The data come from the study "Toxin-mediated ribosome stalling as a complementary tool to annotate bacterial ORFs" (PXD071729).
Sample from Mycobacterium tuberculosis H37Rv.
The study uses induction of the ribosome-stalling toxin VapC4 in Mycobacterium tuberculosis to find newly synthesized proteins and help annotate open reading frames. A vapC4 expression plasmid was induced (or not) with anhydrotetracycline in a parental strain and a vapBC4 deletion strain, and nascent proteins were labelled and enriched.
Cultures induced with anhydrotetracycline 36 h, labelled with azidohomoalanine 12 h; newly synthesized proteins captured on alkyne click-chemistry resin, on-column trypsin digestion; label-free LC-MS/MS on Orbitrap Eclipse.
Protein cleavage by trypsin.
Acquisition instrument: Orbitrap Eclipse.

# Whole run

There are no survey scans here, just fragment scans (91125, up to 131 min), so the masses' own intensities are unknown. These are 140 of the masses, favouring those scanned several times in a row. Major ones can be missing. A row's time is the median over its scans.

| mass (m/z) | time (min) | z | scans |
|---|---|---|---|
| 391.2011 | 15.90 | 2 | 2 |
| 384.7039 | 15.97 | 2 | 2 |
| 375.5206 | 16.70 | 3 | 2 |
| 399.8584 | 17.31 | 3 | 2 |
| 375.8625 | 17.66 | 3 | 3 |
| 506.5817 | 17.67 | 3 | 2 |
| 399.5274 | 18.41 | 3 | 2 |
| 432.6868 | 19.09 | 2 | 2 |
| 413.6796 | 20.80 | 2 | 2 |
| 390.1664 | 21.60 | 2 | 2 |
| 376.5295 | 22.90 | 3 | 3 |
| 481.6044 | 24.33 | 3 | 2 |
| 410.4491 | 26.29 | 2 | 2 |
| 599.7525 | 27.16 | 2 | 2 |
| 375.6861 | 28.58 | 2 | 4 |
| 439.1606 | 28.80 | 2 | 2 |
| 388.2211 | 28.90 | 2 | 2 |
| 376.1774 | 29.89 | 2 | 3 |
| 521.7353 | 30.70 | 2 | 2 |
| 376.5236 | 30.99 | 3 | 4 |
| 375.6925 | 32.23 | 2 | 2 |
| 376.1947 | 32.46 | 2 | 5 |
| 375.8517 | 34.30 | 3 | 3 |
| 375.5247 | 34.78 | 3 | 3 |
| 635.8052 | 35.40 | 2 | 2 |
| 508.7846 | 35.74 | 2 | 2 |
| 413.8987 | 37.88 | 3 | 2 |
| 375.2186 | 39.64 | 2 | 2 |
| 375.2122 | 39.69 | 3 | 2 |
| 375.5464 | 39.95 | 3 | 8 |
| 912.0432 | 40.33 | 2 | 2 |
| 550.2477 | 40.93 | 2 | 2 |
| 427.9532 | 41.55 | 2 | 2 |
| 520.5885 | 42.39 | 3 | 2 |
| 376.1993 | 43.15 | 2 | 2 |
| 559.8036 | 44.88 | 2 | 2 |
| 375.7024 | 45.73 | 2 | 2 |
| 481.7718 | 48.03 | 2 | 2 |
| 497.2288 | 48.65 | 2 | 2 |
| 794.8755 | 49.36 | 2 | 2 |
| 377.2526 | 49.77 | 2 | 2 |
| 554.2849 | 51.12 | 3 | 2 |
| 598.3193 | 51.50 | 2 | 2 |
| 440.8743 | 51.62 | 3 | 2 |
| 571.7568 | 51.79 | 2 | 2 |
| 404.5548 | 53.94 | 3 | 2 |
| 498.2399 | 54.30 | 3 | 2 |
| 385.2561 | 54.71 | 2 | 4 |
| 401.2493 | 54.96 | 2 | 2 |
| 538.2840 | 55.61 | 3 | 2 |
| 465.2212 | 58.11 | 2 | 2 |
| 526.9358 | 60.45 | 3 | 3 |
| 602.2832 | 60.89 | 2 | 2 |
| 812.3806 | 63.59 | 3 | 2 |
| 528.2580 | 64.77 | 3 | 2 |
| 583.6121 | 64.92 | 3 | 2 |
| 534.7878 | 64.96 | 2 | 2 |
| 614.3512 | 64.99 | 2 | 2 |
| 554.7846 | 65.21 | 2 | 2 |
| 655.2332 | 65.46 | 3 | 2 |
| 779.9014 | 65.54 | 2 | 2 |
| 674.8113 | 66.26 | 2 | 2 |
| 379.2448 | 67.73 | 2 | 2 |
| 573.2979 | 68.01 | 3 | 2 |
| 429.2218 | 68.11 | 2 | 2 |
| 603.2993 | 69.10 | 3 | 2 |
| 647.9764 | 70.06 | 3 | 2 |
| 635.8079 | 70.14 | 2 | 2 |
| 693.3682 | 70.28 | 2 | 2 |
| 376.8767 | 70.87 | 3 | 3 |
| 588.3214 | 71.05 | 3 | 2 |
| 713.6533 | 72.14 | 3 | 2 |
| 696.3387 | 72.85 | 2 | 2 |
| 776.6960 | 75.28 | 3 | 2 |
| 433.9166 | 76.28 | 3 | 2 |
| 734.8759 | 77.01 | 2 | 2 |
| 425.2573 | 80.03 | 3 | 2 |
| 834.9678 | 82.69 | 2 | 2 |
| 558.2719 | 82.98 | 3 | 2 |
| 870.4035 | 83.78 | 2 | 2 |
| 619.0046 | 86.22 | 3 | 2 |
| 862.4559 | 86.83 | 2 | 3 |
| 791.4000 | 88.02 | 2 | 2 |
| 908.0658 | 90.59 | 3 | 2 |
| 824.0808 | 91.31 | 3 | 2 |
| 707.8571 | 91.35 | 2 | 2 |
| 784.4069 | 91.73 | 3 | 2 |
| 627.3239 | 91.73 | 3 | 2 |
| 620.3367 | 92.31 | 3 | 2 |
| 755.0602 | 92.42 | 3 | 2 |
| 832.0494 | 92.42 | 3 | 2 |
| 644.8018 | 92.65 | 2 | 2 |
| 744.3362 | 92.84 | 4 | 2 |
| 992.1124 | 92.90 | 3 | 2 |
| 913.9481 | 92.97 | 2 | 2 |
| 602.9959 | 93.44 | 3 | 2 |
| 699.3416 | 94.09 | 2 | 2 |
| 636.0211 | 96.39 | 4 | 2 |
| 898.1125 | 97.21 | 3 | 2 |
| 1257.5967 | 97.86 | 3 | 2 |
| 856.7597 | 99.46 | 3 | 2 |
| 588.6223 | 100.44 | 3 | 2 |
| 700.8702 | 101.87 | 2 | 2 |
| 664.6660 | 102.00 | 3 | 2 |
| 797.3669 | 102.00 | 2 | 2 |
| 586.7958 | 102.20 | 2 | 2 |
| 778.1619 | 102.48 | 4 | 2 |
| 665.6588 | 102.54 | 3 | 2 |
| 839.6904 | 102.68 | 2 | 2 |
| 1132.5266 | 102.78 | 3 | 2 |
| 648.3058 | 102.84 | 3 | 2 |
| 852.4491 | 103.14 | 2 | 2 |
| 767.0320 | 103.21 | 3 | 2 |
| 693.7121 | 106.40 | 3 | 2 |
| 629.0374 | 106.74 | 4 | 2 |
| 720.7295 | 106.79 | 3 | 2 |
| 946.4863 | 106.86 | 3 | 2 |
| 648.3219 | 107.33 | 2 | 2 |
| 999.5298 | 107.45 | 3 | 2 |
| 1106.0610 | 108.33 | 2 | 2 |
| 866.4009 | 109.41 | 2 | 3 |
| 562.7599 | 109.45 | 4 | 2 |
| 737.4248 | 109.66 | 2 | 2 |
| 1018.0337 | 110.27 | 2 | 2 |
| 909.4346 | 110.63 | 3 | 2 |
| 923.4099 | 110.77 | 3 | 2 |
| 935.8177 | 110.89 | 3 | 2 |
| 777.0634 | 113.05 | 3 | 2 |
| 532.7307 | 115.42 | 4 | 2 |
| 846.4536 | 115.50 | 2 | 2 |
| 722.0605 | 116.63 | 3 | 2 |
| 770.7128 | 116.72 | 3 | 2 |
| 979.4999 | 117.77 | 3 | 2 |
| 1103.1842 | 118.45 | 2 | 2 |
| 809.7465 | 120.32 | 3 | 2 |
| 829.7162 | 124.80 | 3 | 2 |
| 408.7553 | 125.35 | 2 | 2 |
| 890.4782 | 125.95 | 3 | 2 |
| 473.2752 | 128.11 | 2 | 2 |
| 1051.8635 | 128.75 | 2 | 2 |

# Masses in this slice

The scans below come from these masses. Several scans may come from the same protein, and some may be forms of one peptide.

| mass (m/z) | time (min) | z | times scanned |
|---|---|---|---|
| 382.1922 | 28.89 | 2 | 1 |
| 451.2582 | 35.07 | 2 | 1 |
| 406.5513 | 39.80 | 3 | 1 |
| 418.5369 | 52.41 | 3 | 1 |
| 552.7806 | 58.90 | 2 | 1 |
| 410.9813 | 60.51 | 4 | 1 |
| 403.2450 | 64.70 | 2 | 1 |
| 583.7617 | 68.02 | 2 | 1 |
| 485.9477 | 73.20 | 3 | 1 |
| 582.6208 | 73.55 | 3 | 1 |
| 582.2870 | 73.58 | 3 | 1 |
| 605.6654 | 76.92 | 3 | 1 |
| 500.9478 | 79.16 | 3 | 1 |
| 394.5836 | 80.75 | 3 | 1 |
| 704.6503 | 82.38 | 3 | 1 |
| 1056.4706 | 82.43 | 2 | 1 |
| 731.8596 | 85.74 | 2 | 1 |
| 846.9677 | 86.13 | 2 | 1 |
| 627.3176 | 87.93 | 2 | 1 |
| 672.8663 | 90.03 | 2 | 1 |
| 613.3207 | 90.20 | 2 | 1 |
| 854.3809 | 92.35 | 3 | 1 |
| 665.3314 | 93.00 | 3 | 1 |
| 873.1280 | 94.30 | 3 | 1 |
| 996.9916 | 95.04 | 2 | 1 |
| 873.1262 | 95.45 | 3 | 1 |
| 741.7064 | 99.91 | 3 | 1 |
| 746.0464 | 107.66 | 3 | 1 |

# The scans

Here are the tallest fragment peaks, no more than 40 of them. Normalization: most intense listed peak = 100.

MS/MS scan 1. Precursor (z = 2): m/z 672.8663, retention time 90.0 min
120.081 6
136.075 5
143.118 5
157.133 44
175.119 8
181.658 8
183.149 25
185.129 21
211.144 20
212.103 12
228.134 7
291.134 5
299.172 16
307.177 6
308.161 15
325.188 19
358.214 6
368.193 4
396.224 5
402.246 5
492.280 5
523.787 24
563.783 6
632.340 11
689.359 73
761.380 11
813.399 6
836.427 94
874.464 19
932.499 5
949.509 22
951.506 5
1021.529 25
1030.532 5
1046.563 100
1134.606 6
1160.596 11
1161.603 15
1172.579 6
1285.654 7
Match: ALNPLFGTENLR - secure, 99%
Fragment assignments: 120.081 imm. F, 157.133 a2, 175.119 y1, 183.149 PL-CO internal, 185.129 b2, 211.144 PL internal, 212.103 NP internal, 228.134 LN internal, 299.172 b3, 325.188 LNP internal, 358.214 PLF internal, 396.224 b4, 402.246 y3, 492.280 b5-NH3, 523.787 y9++, 632.340 y5, 689.359 y6, 836.427 y7, 949.509 y8, 1046.563 y9, 1160.596 y10, 1161.603 y10 isotope

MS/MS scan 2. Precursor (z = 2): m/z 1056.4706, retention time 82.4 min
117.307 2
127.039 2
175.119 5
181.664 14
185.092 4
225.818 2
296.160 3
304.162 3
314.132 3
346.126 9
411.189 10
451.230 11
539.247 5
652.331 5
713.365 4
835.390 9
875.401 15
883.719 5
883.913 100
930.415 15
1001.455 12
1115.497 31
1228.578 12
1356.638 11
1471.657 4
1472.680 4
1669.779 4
Match: TEDPPTDQINAGC[Carbamidomethyl]YVFER - secure, 99%
Fragment assignments: 175.119 y1, 296.160 PPT internal, 304.162 y2, 346.126 b3, 411.189 DPPT internal, 451.230 y3, 539.247 PPTDQ internal, 652.331 PPTDQI internal, 713.365 y5, 835.390 y14++, 875.401 y15-NH3++, 883.913 y15++, 930.415 y7, 1001.455 y8, 1115.497 y9, 1228.578 y10, 1356.638 y11, 1471.657 y12, 1669.779 y14

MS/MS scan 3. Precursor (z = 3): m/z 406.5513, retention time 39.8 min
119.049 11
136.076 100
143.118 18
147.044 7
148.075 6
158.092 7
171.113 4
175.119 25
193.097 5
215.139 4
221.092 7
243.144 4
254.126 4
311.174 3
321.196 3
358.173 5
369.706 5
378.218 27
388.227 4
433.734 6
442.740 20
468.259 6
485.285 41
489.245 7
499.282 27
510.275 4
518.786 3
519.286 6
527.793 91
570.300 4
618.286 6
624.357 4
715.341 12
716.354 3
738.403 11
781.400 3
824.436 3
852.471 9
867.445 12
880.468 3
Match: YGLENRPGGVR - secure, 99%
Fragment assignments: 136.076 imm. Y, 143.118 GL-CO internal, 158.092 y1-NH3, 171.113 GL internal, 175.119 y1, 193.097 a2, 221.092 b2, 243.144 y5++, 311.174 PGGV internal, 321.196 y6++, 369.706 y7-NH3++, 378.218 y7++, 388.227 y4, 433.734 y8-H2O++, 442.740 y8++, 468.259 y5-NH3, 485.285 y5, 499.282 y9++, 518.786 y10-H2O++, 519.286 y10-NH3++, 527.793 y10++, 624.357 y6-NH3, 738.403 y7-NH3, 867.445 y8-NH3

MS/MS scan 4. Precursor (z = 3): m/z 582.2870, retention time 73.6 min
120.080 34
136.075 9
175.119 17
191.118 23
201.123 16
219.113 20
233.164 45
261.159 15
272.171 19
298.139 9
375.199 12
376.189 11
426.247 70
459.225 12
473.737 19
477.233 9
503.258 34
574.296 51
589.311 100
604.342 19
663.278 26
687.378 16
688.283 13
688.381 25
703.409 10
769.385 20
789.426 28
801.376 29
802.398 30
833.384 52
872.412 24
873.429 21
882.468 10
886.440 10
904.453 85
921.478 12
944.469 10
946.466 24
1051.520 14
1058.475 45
Match: DATRDELAADLAQAER - secure, 99%
Fragment assignments: 175.119 y1, 375.199 y3, 503.258 y4, 574.296 y5, 687.378 y6, 688.283 b6, 801.376 b7, 802.398 y7, 872.412 b8, 873.429 y8, 944.469 y9, 1058.475 b10
Likely interfering peptide: LFDTVYPPGR (2+, m/z 582.81): 261.159 b2, 376.189 b3, 426.247 y4, 477.233 b4, 589.311 y5, 688.381 y6, 789.426 y7, 904.453 y8, 1051.520 y9

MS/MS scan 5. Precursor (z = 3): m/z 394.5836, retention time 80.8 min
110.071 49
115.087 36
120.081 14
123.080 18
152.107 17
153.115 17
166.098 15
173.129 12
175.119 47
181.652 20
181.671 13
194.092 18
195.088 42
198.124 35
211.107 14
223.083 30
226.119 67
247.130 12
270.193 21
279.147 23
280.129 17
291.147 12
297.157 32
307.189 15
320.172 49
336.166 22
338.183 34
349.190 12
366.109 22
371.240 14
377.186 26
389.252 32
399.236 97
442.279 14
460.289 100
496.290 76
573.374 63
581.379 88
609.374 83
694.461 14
Match: RIEPLLATLR - secure, 99%
Fragment assignments: 175.119 y1, 270.193 b2, 371.240 a3, 389.252 y3, 399.236 b3, 442.279 y4-H2O, 460.289 y4, 496.290 b4, 573.374 y5, 581.379 a5, 609.374 b5

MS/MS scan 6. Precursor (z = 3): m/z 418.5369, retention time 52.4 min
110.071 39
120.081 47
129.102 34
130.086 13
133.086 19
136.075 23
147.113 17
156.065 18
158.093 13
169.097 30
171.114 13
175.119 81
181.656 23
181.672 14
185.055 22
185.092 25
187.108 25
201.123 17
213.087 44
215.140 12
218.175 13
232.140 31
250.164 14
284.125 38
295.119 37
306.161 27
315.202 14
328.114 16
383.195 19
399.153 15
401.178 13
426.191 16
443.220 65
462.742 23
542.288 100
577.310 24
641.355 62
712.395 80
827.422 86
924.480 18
Match: VDDPDAVVHMR - secure, 99%
Fragment assignments: 110.071 imm. H, 158.093 y1-NH3, 171.114 AV internal, 175.119 y1, 185.092 DP-CO internal, 187.108 a2, 213.087 DP internal, 284.125 PDA internal, 306.161 y2, 328.114 DDP internal, 383.195 PDAV internal, 399.153 DPDA internal, 426.191 y3-NH3, 443.220 y3, 462.742 y8++, 542.288 y4, 641.355 y5, 712.395 y6, 827.422 y7, 924.480 y8

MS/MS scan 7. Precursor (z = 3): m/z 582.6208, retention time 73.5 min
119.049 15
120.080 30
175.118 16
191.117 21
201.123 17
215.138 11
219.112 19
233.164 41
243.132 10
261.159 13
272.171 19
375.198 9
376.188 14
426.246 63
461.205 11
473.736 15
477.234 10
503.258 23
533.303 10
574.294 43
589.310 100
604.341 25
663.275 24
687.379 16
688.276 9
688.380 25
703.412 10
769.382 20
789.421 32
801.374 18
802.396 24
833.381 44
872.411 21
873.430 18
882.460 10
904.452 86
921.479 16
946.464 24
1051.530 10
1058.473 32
Match: DATRDELAADLAQAER isolated at M+1 - secure, 99%
Fragment assignments: 175.118 y1, 375.198 y3, 503.258 y4, 574.294 y5, 687.379 y6, 688.380 y6 isotope, 801.374 b7, 802.396 y7, 872.411 b8, 873.430 y8, 1058.473 b10

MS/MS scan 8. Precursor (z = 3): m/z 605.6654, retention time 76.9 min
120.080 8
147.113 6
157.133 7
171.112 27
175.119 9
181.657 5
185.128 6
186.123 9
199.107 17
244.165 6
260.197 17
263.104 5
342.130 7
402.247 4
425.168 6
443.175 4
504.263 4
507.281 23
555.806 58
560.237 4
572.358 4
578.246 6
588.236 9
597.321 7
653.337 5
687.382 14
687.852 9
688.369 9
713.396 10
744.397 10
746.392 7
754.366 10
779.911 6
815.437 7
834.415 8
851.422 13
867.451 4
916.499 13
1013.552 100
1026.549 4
Match: LAAALATADVVAAEDTRR isolated at M+1 - probable, 90%
Fragment assignments: 157.133 a2, 175.119 y1, 185.128 b2, 687.852 y13++, 744.397 y14++, 779.911 y15++, 815.437 y16++

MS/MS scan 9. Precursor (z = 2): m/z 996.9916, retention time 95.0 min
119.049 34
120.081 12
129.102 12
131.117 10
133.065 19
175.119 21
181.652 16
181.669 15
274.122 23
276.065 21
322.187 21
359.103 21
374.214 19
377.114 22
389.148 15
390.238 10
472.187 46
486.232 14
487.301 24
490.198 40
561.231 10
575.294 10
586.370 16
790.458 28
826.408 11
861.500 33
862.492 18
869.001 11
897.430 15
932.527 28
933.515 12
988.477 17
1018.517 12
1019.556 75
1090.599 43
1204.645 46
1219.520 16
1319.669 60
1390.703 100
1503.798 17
Match: IC[Carbamidomethyl]DTIADNASAAGFVLGAAR - secure, 99%
Fragment assignments: 120.081 imm. F, 175.119 y1, 274.122 b2, 276.065 C[Carbamidomethyl]D internal, 359.103 C[Carbamidomethyl]DT-H2O internal, 374.214 y4, 377.114 C[Carbamidomethyl]DT internal, 389.148 b3, 472.187 b4-H2O, 487.301 y5, 490.198 b4, 586.370 y6, 790.458 y8, 861.500 y9, 932.527 y10, 988.477 precursor-NH3++, 1019.556 y11, 1090.599 y12, 1204.645 y13, 1319.669 y14, 1390.703 y15, 1503.798 y16

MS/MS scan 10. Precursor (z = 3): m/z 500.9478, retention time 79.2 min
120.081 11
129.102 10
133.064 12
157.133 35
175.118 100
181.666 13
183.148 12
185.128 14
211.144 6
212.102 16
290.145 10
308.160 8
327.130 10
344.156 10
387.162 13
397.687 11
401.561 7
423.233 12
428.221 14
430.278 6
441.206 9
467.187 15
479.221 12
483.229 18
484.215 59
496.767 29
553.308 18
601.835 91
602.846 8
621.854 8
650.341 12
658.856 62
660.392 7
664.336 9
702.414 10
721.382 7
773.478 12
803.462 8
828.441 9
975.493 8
Compared with scan 1, the neutral mass is about 156.10 Da heavier. Shared peaks include that scan's b2 and y1. Shifted by that mass, divided by the ion's charge: scan 1's y9++ to 601.835 (y10++ here).
Match: ALNPLFGTENLRR - secure, 99%
Fragment assignments: 120.081 imm. F, 157.133 a2, 175.118 y1, 183.148 PL-CO internal, 185.128 b2, 211.144 PL internal, 212.102 NP internal, 401.561 y10+++, 423.233 y7++, 496.767 y8++, 553.308 y9++, 601.835 y10++, 650.341 y11-NH3++, 658.856 y11++, 975.493 y8-NH3

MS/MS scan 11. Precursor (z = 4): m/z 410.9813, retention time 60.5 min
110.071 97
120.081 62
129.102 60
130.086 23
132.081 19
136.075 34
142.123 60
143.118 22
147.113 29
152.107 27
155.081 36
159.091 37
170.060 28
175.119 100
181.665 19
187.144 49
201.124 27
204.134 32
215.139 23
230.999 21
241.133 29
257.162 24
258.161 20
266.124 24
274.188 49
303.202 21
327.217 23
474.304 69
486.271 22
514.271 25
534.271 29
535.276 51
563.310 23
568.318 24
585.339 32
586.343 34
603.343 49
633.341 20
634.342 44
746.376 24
Match: LTPGFHGLHIHQVGK - probable, 90%
Fragment assignments: 110.071 imm. H, 120.081 imm. F, 129.102 y1-H2O, 130.086 y1-NH3, 147.113 y1, 152.107 y3++, 187.144 a2, 204.134 y2, 215.139 b2, 303.202 y3, 486.271 y9-NH3++, 568.318 y5

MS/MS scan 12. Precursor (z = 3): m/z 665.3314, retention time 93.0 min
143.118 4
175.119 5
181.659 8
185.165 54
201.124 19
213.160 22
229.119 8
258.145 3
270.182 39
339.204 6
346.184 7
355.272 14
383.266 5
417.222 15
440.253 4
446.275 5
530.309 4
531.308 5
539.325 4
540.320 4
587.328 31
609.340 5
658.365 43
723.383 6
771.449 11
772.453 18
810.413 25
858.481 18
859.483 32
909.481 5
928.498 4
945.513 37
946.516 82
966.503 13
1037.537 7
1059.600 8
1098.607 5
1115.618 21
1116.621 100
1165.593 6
Match: DLLDSGDIGAAGVSNYSLAR - probable, 90%
Fragment assignments: 175.119 y1, 201.124 a2, 229.119 b2, 446.275 y4, 609.340 y5, 723.383 y6, 810.413 y7, 909.481 y8, 966.503 y9, 1037.537 y10, 1165.593 y12
Likely interfering peptide: VIGLSSIAGIAGNR (2+, m/z 664.39): 213.160 b2, 270.182 b3, 346.184 y3, 383.266 b4, 417.222 y4, 530.309 y5, 587.328 y6, 658.365 y7, 771.449 y8, 858.481 y9, 945.513 y10, 1115.618 y12

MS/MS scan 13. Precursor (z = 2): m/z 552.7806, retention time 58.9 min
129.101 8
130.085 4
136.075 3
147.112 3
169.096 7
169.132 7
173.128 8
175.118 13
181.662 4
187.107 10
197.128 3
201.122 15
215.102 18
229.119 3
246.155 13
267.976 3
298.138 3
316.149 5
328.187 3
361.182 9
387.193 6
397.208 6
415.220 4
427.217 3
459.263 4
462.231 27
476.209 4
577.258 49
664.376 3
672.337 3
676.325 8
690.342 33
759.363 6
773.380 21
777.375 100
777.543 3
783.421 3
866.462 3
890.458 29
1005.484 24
Match: VDISLDSEAR - secure, 99%
Fragment assignments: 173.128 IS-CO internal, 175.118 y1, 187.107 a2, 201.122 IS internal, 215.102 b2, 246.155 y2, 298.138 DIS-H2O internal, 316.149 DIS internal, 328.187 b3, 397.208 b4-H2O, 415.220 b4, 462.231 y4, 577.258 y5, 672.337 y6-H2O, 690.342 y6, 759.363 y7-H2O, 777.375 y7, 890.458 y8, 1005.484 y9
Likely interfering peptide: IDTKPDLTPVTDADR (3+, m/z 552.95): 229.119 b2, 361.182 y3, 476.209 y4, 676.325 y6, 773.380 y7, 783.421 b7

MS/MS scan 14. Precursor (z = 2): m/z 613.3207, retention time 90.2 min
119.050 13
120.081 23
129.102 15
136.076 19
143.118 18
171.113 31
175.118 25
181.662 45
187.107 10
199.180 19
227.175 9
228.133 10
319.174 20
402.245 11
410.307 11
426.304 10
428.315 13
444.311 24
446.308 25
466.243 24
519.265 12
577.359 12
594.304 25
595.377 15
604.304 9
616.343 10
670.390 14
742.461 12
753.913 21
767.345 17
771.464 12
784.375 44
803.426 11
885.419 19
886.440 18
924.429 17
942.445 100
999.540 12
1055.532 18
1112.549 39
Match: IGLGTW[Trp->Kynurenin]QFGSR - probable, 90%
Fragment assignments: 120.081 imm. F, 143.118 a2, 171.113 b2, 175.118 y1, 228.133 GLG internal, 319.174 y3, 466.243 y4, 519.265 y9-H2O++, 594.304 y5, 604.304 precursor-H2O++, 767.345 y6-NH3, 784.375 y6, 885.419 y7, 924.429 y8-H2O, 942.445 y8, 1055.532 y9, 1112.549 y10

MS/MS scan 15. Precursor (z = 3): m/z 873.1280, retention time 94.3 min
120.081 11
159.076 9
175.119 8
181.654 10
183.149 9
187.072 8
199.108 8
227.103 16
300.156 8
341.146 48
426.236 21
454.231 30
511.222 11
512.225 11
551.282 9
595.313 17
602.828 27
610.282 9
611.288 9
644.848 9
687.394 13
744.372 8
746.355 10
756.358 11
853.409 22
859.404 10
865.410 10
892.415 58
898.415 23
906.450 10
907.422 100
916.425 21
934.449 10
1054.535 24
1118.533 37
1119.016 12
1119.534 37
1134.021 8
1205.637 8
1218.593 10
Match: IPLYQIHQPNPVVPDSVIM[Oxidation]PGMR - uncertain, 45%; else IPLYQIHQPNPVVPDSVIMPGM[Oxidation]R - outside chance, 15%
Fragment assignments for the first candidate: 175.119 y1, 183.149 a2, 602.828 b10++, 906.450 y8, 1054.535 y10-CH4SO, 1118.533 y10, 1119.534 y10 isotope

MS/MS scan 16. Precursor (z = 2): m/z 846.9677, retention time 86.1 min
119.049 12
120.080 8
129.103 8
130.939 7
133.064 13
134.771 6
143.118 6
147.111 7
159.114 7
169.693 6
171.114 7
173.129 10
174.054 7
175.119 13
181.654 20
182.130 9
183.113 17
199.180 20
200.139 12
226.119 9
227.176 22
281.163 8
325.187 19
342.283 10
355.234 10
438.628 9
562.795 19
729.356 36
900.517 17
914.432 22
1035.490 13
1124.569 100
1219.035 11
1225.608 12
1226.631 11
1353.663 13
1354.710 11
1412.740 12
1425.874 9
Match: LLLGATPLGQPSDASPR - probable, 90%
Fragment assignments: 143.118 LG-CO internal, 171.114 LG internal, 175.119 y1, 199.180 a2, 226.119 QP internal, 227.176 b2, 355.234 LLGA internal, 562.795 y11++, 729.356 y7, 914.432 y9, 1124.569 y11, 1225.608 y12, 1353.663 y14

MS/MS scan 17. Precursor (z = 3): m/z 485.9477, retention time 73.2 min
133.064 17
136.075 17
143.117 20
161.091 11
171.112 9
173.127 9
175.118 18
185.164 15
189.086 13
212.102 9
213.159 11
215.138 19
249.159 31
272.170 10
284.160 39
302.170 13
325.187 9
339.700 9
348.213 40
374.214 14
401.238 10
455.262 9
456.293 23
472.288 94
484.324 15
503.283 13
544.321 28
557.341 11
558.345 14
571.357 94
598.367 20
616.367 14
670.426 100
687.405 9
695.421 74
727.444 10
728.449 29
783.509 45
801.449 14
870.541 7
Match: VAVITGGGSGIGLAAGR - probable, 90%
Fragment assignments: 143.117 a2, 171.112 b2, 175.118 y1, 374.214 y4, 401.238 y9++, 544.321 y6, 598.367 b7, 801.449 y9
Likely interfering peptide: TSLVVPSIR (2+, m/z 486.30): 189.086 b2, 302.170 b3, 472.288 y4, 571.357 y5, 670.426 y6, 783.509 y7, 870.541 y8

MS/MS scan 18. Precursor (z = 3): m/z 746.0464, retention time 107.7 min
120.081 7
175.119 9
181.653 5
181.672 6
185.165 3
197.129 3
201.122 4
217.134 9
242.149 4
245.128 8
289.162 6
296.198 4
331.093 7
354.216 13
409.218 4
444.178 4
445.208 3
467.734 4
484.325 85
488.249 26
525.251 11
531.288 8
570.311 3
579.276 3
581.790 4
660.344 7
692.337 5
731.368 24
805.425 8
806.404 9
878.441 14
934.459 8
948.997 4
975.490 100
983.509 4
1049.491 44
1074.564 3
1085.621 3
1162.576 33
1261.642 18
Match: SLAHPDALEDLVPFAELENR - secure, 99%
Fragment assignments: 120.081 imm. F, 175.119 y1, 197.129 VP internal, 201.122 b2, 217.134 PF-CO internal, 245.128 PF internal, 289.162 y2, 409.218 b4, 445.208 PFAE internal, 467.734 b9++, 488.249 y8++, 525.251 b10++, 531.288 y4, 581.790 b11++, 692.337 b7, 731.368 y6, 805.425 b8, 878.441 y7, 934.459 b9, 975.490 y8, 1049.491 b10, 1074.564 y9, 1162.576 b11, 1261.642 b12

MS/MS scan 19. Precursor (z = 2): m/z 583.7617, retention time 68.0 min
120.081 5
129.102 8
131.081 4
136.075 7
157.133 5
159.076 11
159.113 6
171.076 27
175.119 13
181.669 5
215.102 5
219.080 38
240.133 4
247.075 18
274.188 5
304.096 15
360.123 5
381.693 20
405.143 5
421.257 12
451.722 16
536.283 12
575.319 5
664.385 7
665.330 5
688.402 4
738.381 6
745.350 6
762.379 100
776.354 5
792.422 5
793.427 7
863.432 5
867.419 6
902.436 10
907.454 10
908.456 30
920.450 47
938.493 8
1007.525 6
Match: DMGTPEDFVR - secure, 99%
Fragment assignments: 120.081 imm. F, 131.081 GT-CO internal, 159.076 GT internal, 175.119 y1, 219.080 a2, 247.075 b2, 274.188 y2, 304.096 b3, 381.693 y6++, 405.143 b4, 421.257 y3, 451.722 y8-H2O++, 536.283 y4, 665.330 y5, 745.350 y6-NH3, 762.379 y6, 863.432 y7, 902.436 y8-H2O, 920.450 y8

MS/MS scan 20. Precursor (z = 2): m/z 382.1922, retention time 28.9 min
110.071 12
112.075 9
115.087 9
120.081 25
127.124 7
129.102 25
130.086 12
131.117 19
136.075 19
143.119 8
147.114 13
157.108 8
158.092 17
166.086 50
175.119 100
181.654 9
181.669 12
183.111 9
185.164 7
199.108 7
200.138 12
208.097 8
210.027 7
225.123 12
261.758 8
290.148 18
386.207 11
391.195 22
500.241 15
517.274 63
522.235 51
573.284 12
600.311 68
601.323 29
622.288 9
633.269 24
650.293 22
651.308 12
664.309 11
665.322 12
Match: unassigned

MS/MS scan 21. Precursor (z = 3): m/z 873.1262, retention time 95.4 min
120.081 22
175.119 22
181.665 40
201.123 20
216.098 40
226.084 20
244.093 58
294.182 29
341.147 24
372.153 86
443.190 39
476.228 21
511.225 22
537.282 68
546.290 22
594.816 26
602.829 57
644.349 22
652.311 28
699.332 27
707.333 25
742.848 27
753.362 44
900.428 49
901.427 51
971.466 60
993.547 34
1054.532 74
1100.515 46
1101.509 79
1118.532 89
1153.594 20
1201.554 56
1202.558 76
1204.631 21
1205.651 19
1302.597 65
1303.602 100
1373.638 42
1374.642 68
Match: IPLYQIHQPNPVVPDSVIMPGM[Oxidation]R - uncertain, 55%
Fragment assignments: 175.119 y1, 476.228 y4, 602.829 b10++, 993.547 b8, 1054.532 y10-CH4SO, 1100.515 y10-H2O, 1101.509 y10-NH3, 1118.532 y10, 1204.631 b10
Likely interfering peptide: NEQATTEAFTDGWFK (2+, m/z 872.89): 244.093 b2, 294.182 y2, 372.153 b3, 443.190 b4, 537.282 y4, 652.311 y5, 900.428 y7, 971.466 y8, 1201.554 y10, 1302.597 y11, 1373.638 y12

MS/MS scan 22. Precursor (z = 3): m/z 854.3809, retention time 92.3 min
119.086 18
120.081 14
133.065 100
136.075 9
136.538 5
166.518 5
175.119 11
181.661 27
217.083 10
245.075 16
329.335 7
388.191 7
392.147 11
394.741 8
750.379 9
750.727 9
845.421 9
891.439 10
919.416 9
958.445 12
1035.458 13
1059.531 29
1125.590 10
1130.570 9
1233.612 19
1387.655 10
Match: DEFVTMDMGFDAAAPAPEHQPGAR isolated at M+1 - probable, 90%
Fragment assignments: 120.081 imm. F, 175.119 y1, 217.083 a2, 245.075 b2, 392.147 b3, 891.439 y8, 919.416 y18++, 1035.458 y20++, 1059.531 y10, 1130.570 y11, 1387.655 y14

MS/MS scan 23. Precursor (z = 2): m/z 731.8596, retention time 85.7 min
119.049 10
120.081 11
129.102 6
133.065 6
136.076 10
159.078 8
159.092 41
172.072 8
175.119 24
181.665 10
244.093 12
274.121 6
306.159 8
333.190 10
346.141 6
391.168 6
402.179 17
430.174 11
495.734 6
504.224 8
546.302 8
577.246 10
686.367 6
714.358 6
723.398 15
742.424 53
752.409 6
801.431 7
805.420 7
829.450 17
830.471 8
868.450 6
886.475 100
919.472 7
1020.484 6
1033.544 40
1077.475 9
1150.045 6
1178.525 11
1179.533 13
Match: AGDWFGSPVNVASR - secure, 99%
Fragment assignments: 120.081 imm. F, 159.078 AS internal, 159.092 imm. W, 175.119 y1, 244.093 b3, 333.190 y3, 402.179 a4, 430.174 b4, 546.302 y5, 577.246 b5, 742.424 y7, 829.450 y8, 886.475 y9, 1033.544 y10

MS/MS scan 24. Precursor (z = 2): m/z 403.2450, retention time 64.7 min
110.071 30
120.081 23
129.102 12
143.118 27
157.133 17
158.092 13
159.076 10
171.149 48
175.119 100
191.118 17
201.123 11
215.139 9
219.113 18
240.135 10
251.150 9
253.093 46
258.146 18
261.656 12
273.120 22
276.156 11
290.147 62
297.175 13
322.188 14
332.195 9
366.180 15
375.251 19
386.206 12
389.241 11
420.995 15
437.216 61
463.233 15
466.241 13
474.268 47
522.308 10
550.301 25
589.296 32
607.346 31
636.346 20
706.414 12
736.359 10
Match: VVAFLEK - secure, 99%
Fragment assignments: 120.081 imm. F, 129.102 y1-H2O, 171.149 a2, 258.146 y2-H2O, 276.156 y2, 389.241 y3, 607.346 y5, 706.414 y6
Likely interfering peptide: ALHDLADAIDR (3+, m/z 403.88): 175.119 y1, 290.147 y2, 322.188 b3, 437.216 b4, 474.268 y4, 550.301 b5, 589.296 y5, 736.359 b7

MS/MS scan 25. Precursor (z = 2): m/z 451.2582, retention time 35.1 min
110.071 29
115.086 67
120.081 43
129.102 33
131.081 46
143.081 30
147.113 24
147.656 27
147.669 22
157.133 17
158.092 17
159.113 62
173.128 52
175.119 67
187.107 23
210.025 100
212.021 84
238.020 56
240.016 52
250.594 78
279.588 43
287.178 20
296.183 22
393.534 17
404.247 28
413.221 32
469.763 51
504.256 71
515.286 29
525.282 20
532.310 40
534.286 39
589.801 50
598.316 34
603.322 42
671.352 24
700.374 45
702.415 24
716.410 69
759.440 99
Match: AAGGLQSVAK - secure, 99%
Fragment assignments: 115.086 a2, 129.102 y1-H2O, 143.081 b2, 147.113 y1, 404.247 y4, 515.286 y5-NH3, 532.310 y5, 702.415 y7, 759.440 y8

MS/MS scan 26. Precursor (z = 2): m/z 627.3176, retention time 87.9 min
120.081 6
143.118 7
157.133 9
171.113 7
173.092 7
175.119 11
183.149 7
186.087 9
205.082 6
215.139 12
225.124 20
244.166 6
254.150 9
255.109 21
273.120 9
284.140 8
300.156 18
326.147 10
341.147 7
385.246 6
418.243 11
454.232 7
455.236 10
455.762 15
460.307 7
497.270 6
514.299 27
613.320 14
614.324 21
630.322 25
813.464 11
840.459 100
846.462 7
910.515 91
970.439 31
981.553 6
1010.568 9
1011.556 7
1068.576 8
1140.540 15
Match: IGLGTW[Dioxidation]QFGSR - outside chance, 35%
Fragment assignments: 120.081 imm. F, 143.118 a2, 171.113 b2, 175.119 y1, 970.439 y8, 1140.540 y10

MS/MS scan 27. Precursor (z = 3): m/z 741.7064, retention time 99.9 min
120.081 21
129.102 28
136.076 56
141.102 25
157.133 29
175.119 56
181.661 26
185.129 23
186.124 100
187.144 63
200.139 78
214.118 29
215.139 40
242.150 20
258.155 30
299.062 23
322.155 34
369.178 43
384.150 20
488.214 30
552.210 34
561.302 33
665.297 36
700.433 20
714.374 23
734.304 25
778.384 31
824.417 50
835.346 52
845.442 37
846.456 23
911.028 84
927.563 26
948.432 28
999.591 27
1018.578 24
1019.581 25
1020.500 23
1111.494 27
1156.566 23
Match: ALGYELASYVSSHATVLNDGR - probable, 90%
Fragment assignments: 136.076 imm. Y, 157.133 a2, 175.119 y1, 185.129 b2, 242.150 b3, 845.442 y8, 1156.566 y11

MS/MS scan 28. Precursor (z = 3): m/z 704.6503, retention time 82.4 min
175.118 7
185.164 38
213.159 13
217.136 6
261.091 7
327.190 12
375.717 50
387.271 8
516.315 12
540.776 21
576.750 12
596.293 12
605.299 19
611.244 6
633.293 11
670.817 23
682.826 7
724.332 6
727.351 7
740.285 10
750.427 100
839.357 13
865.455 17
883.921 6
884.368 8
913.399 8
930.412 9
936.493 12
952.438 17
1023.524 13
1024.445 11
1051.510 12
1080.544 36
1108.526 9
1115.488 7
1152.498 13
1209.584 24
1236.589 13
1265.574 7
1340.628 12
Same neutral mass as scan 2, in a different charge state and at about the same time. Shared peaks include scan 2's y1, y7, y9 and y15++.
Match: TEDPPTDQINAGC[Carbamidomethyl]YVFER - probable, 90%
Fragment assignments: 175.118 y1, 883.921 y15++, 884.368 b8, 913.399 y7-NH3, 930.412 y7, 1115.488 y9
Likely interfering peptide: VLSDGDHVEVGQQLMEGSADPHEVLR (4+, m/z 705.09): 213.159 b2, 387.271 y3, 516.315 y4, 750.427 y6, 865.455 y7, 936.493 y8, 952.438 b9, 1023.524 y9, 1051.510 b10, 1080.544 y10, 1108.526 b11, 1209.584 y11, 1236.589 b12, 1340.628 y12

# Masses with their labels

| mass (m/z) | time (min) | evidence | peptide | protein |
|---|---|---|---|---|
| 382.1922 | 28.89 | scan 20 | unknown | - |
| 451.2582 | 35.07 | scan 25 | AAGGLQSVAK | kmtR |
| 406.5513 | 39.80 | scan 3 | YGLENRPGGVR | Rv2298 |
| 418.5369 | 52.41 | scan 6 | VDDPDAVVHMR | Rv1264 |
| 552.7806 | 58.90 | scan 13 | VDISLDSEAR | nrdH |
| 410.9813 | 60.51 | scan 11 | LTPGFHGLHIHQVGK | sodC |
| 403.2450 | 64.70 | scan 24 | VVAFLEK | manB |
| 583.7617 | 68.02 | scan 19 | DMGTPEDFVR | manB |
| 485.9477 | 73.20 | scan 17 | VAVITGGGSGIGLAAGR | Probable short-chain type dehydrogenase/reductase (I6Y1W3) |
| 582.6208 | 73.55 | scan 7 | DATRDELAADLAQAER isolated at M+1 | hsaE |
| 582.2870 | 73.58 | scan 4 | DATRDELAADLAQAER | hsaE |
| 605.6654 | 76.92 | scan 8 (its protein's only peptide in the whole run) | LAAALATADVVAAEDTRR isolated at M+1 | rsmI (rests on one peptide) |
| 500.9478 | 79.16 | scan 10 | ALNPLFGTENLRR | Rv2298 |
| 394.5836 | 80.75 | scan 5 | RIEPLLATLR | Rv2298 |
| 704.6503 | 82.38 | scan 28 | TEDPPTDQINAGC[Carbamidomethyl]YVFER | manB |
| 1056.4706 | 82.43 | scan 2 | TEDPPTDQINAGC[Carbamidomethyl]YVFER | manB |
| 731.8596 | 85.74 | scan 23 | AGDWFGSPVNVASR | Rv1264 |
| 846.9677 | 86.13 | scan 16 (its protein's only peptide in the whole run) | LLLGATPLGQPSDASPR | rsmI (rests on one peptide) |
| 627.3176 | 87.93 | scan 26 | IGLGTW[Dioxidation]QFGSR (only a guess) | Rv2298, if the peptide is right |
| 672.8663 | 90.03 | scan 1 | ALNPLFGTENLR | Rv2298 |
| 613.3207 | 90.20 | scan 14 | IGLGTW[Trp->Kynurenin]QFGSR | Rv2298 |
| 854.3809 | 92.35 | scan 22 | DEFVTMDMGFDAAAPAPEHQPGAR isolated at M+1 | PPE20 |
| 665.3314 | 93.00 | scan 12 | DLLDSGDIGAAGVSNYSLAR | Rv2298 |
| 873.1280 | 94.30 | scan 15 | IPLYQIHQPNPVVPDSVIM[Oxidation]PGMR (only a guess) | Rv2298, if the peptide is right |
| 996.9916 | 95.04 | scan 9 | IC[Carbamidomethyl]DTIADNASAAGFVLGAAR | hsaE |
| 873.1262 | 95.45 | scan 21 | IPLYQIHQPNPVVPDSVIMPGM[Oxidation]R (uncertain) | Rv2298, if the peptide is right |
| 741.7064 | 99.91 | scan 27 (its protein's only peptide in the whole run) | ALGYELASYVSSHATVLNDGR | Transferase (P71784) (rests on one peptide) |
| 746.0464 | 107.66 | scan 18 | SLAHPDALEDLVPFAELENR | Rv2298 |

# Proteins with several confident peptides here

- Scans 1, 3, 5, 10, 12, 14 and 18: 7 peptides of Uncharacterized oxidoreductase Rv2298 (Rv2298, P9WQA7). These scans cover residues 15-25, 134-153, 173-192 and 209-241 of its 323 residues. Scans 15, 21 and 26 may belong here too.
- Scans 2, 19, 24 and 28: 3 peptides of Mannose-1-phosphate guanylyltransferase (manB, L7N6A5). These scans cover residues 157-181 and 222-231 of its 359 residues.
- Scans 4, 7 and 9: 2 peptides of Probable hydratase (hsaE, I6XHH5). These scans cover residues 4-19 and 152-171 of its 261 residues.
- Scans 6 and 23: 2 peptides of pH-sensitive adenylate cyclase Rv1264 (Rv1264, P9WMU9). These scans cover residues 95-105 and 310-323 of its 397 residues.
- Scans 8 and 16: 2 peptides of Ribosomal RNA small subunit methyltransferase I (rsmI, P9WGW7). These scans cover residues 6-40 of its 285 residues.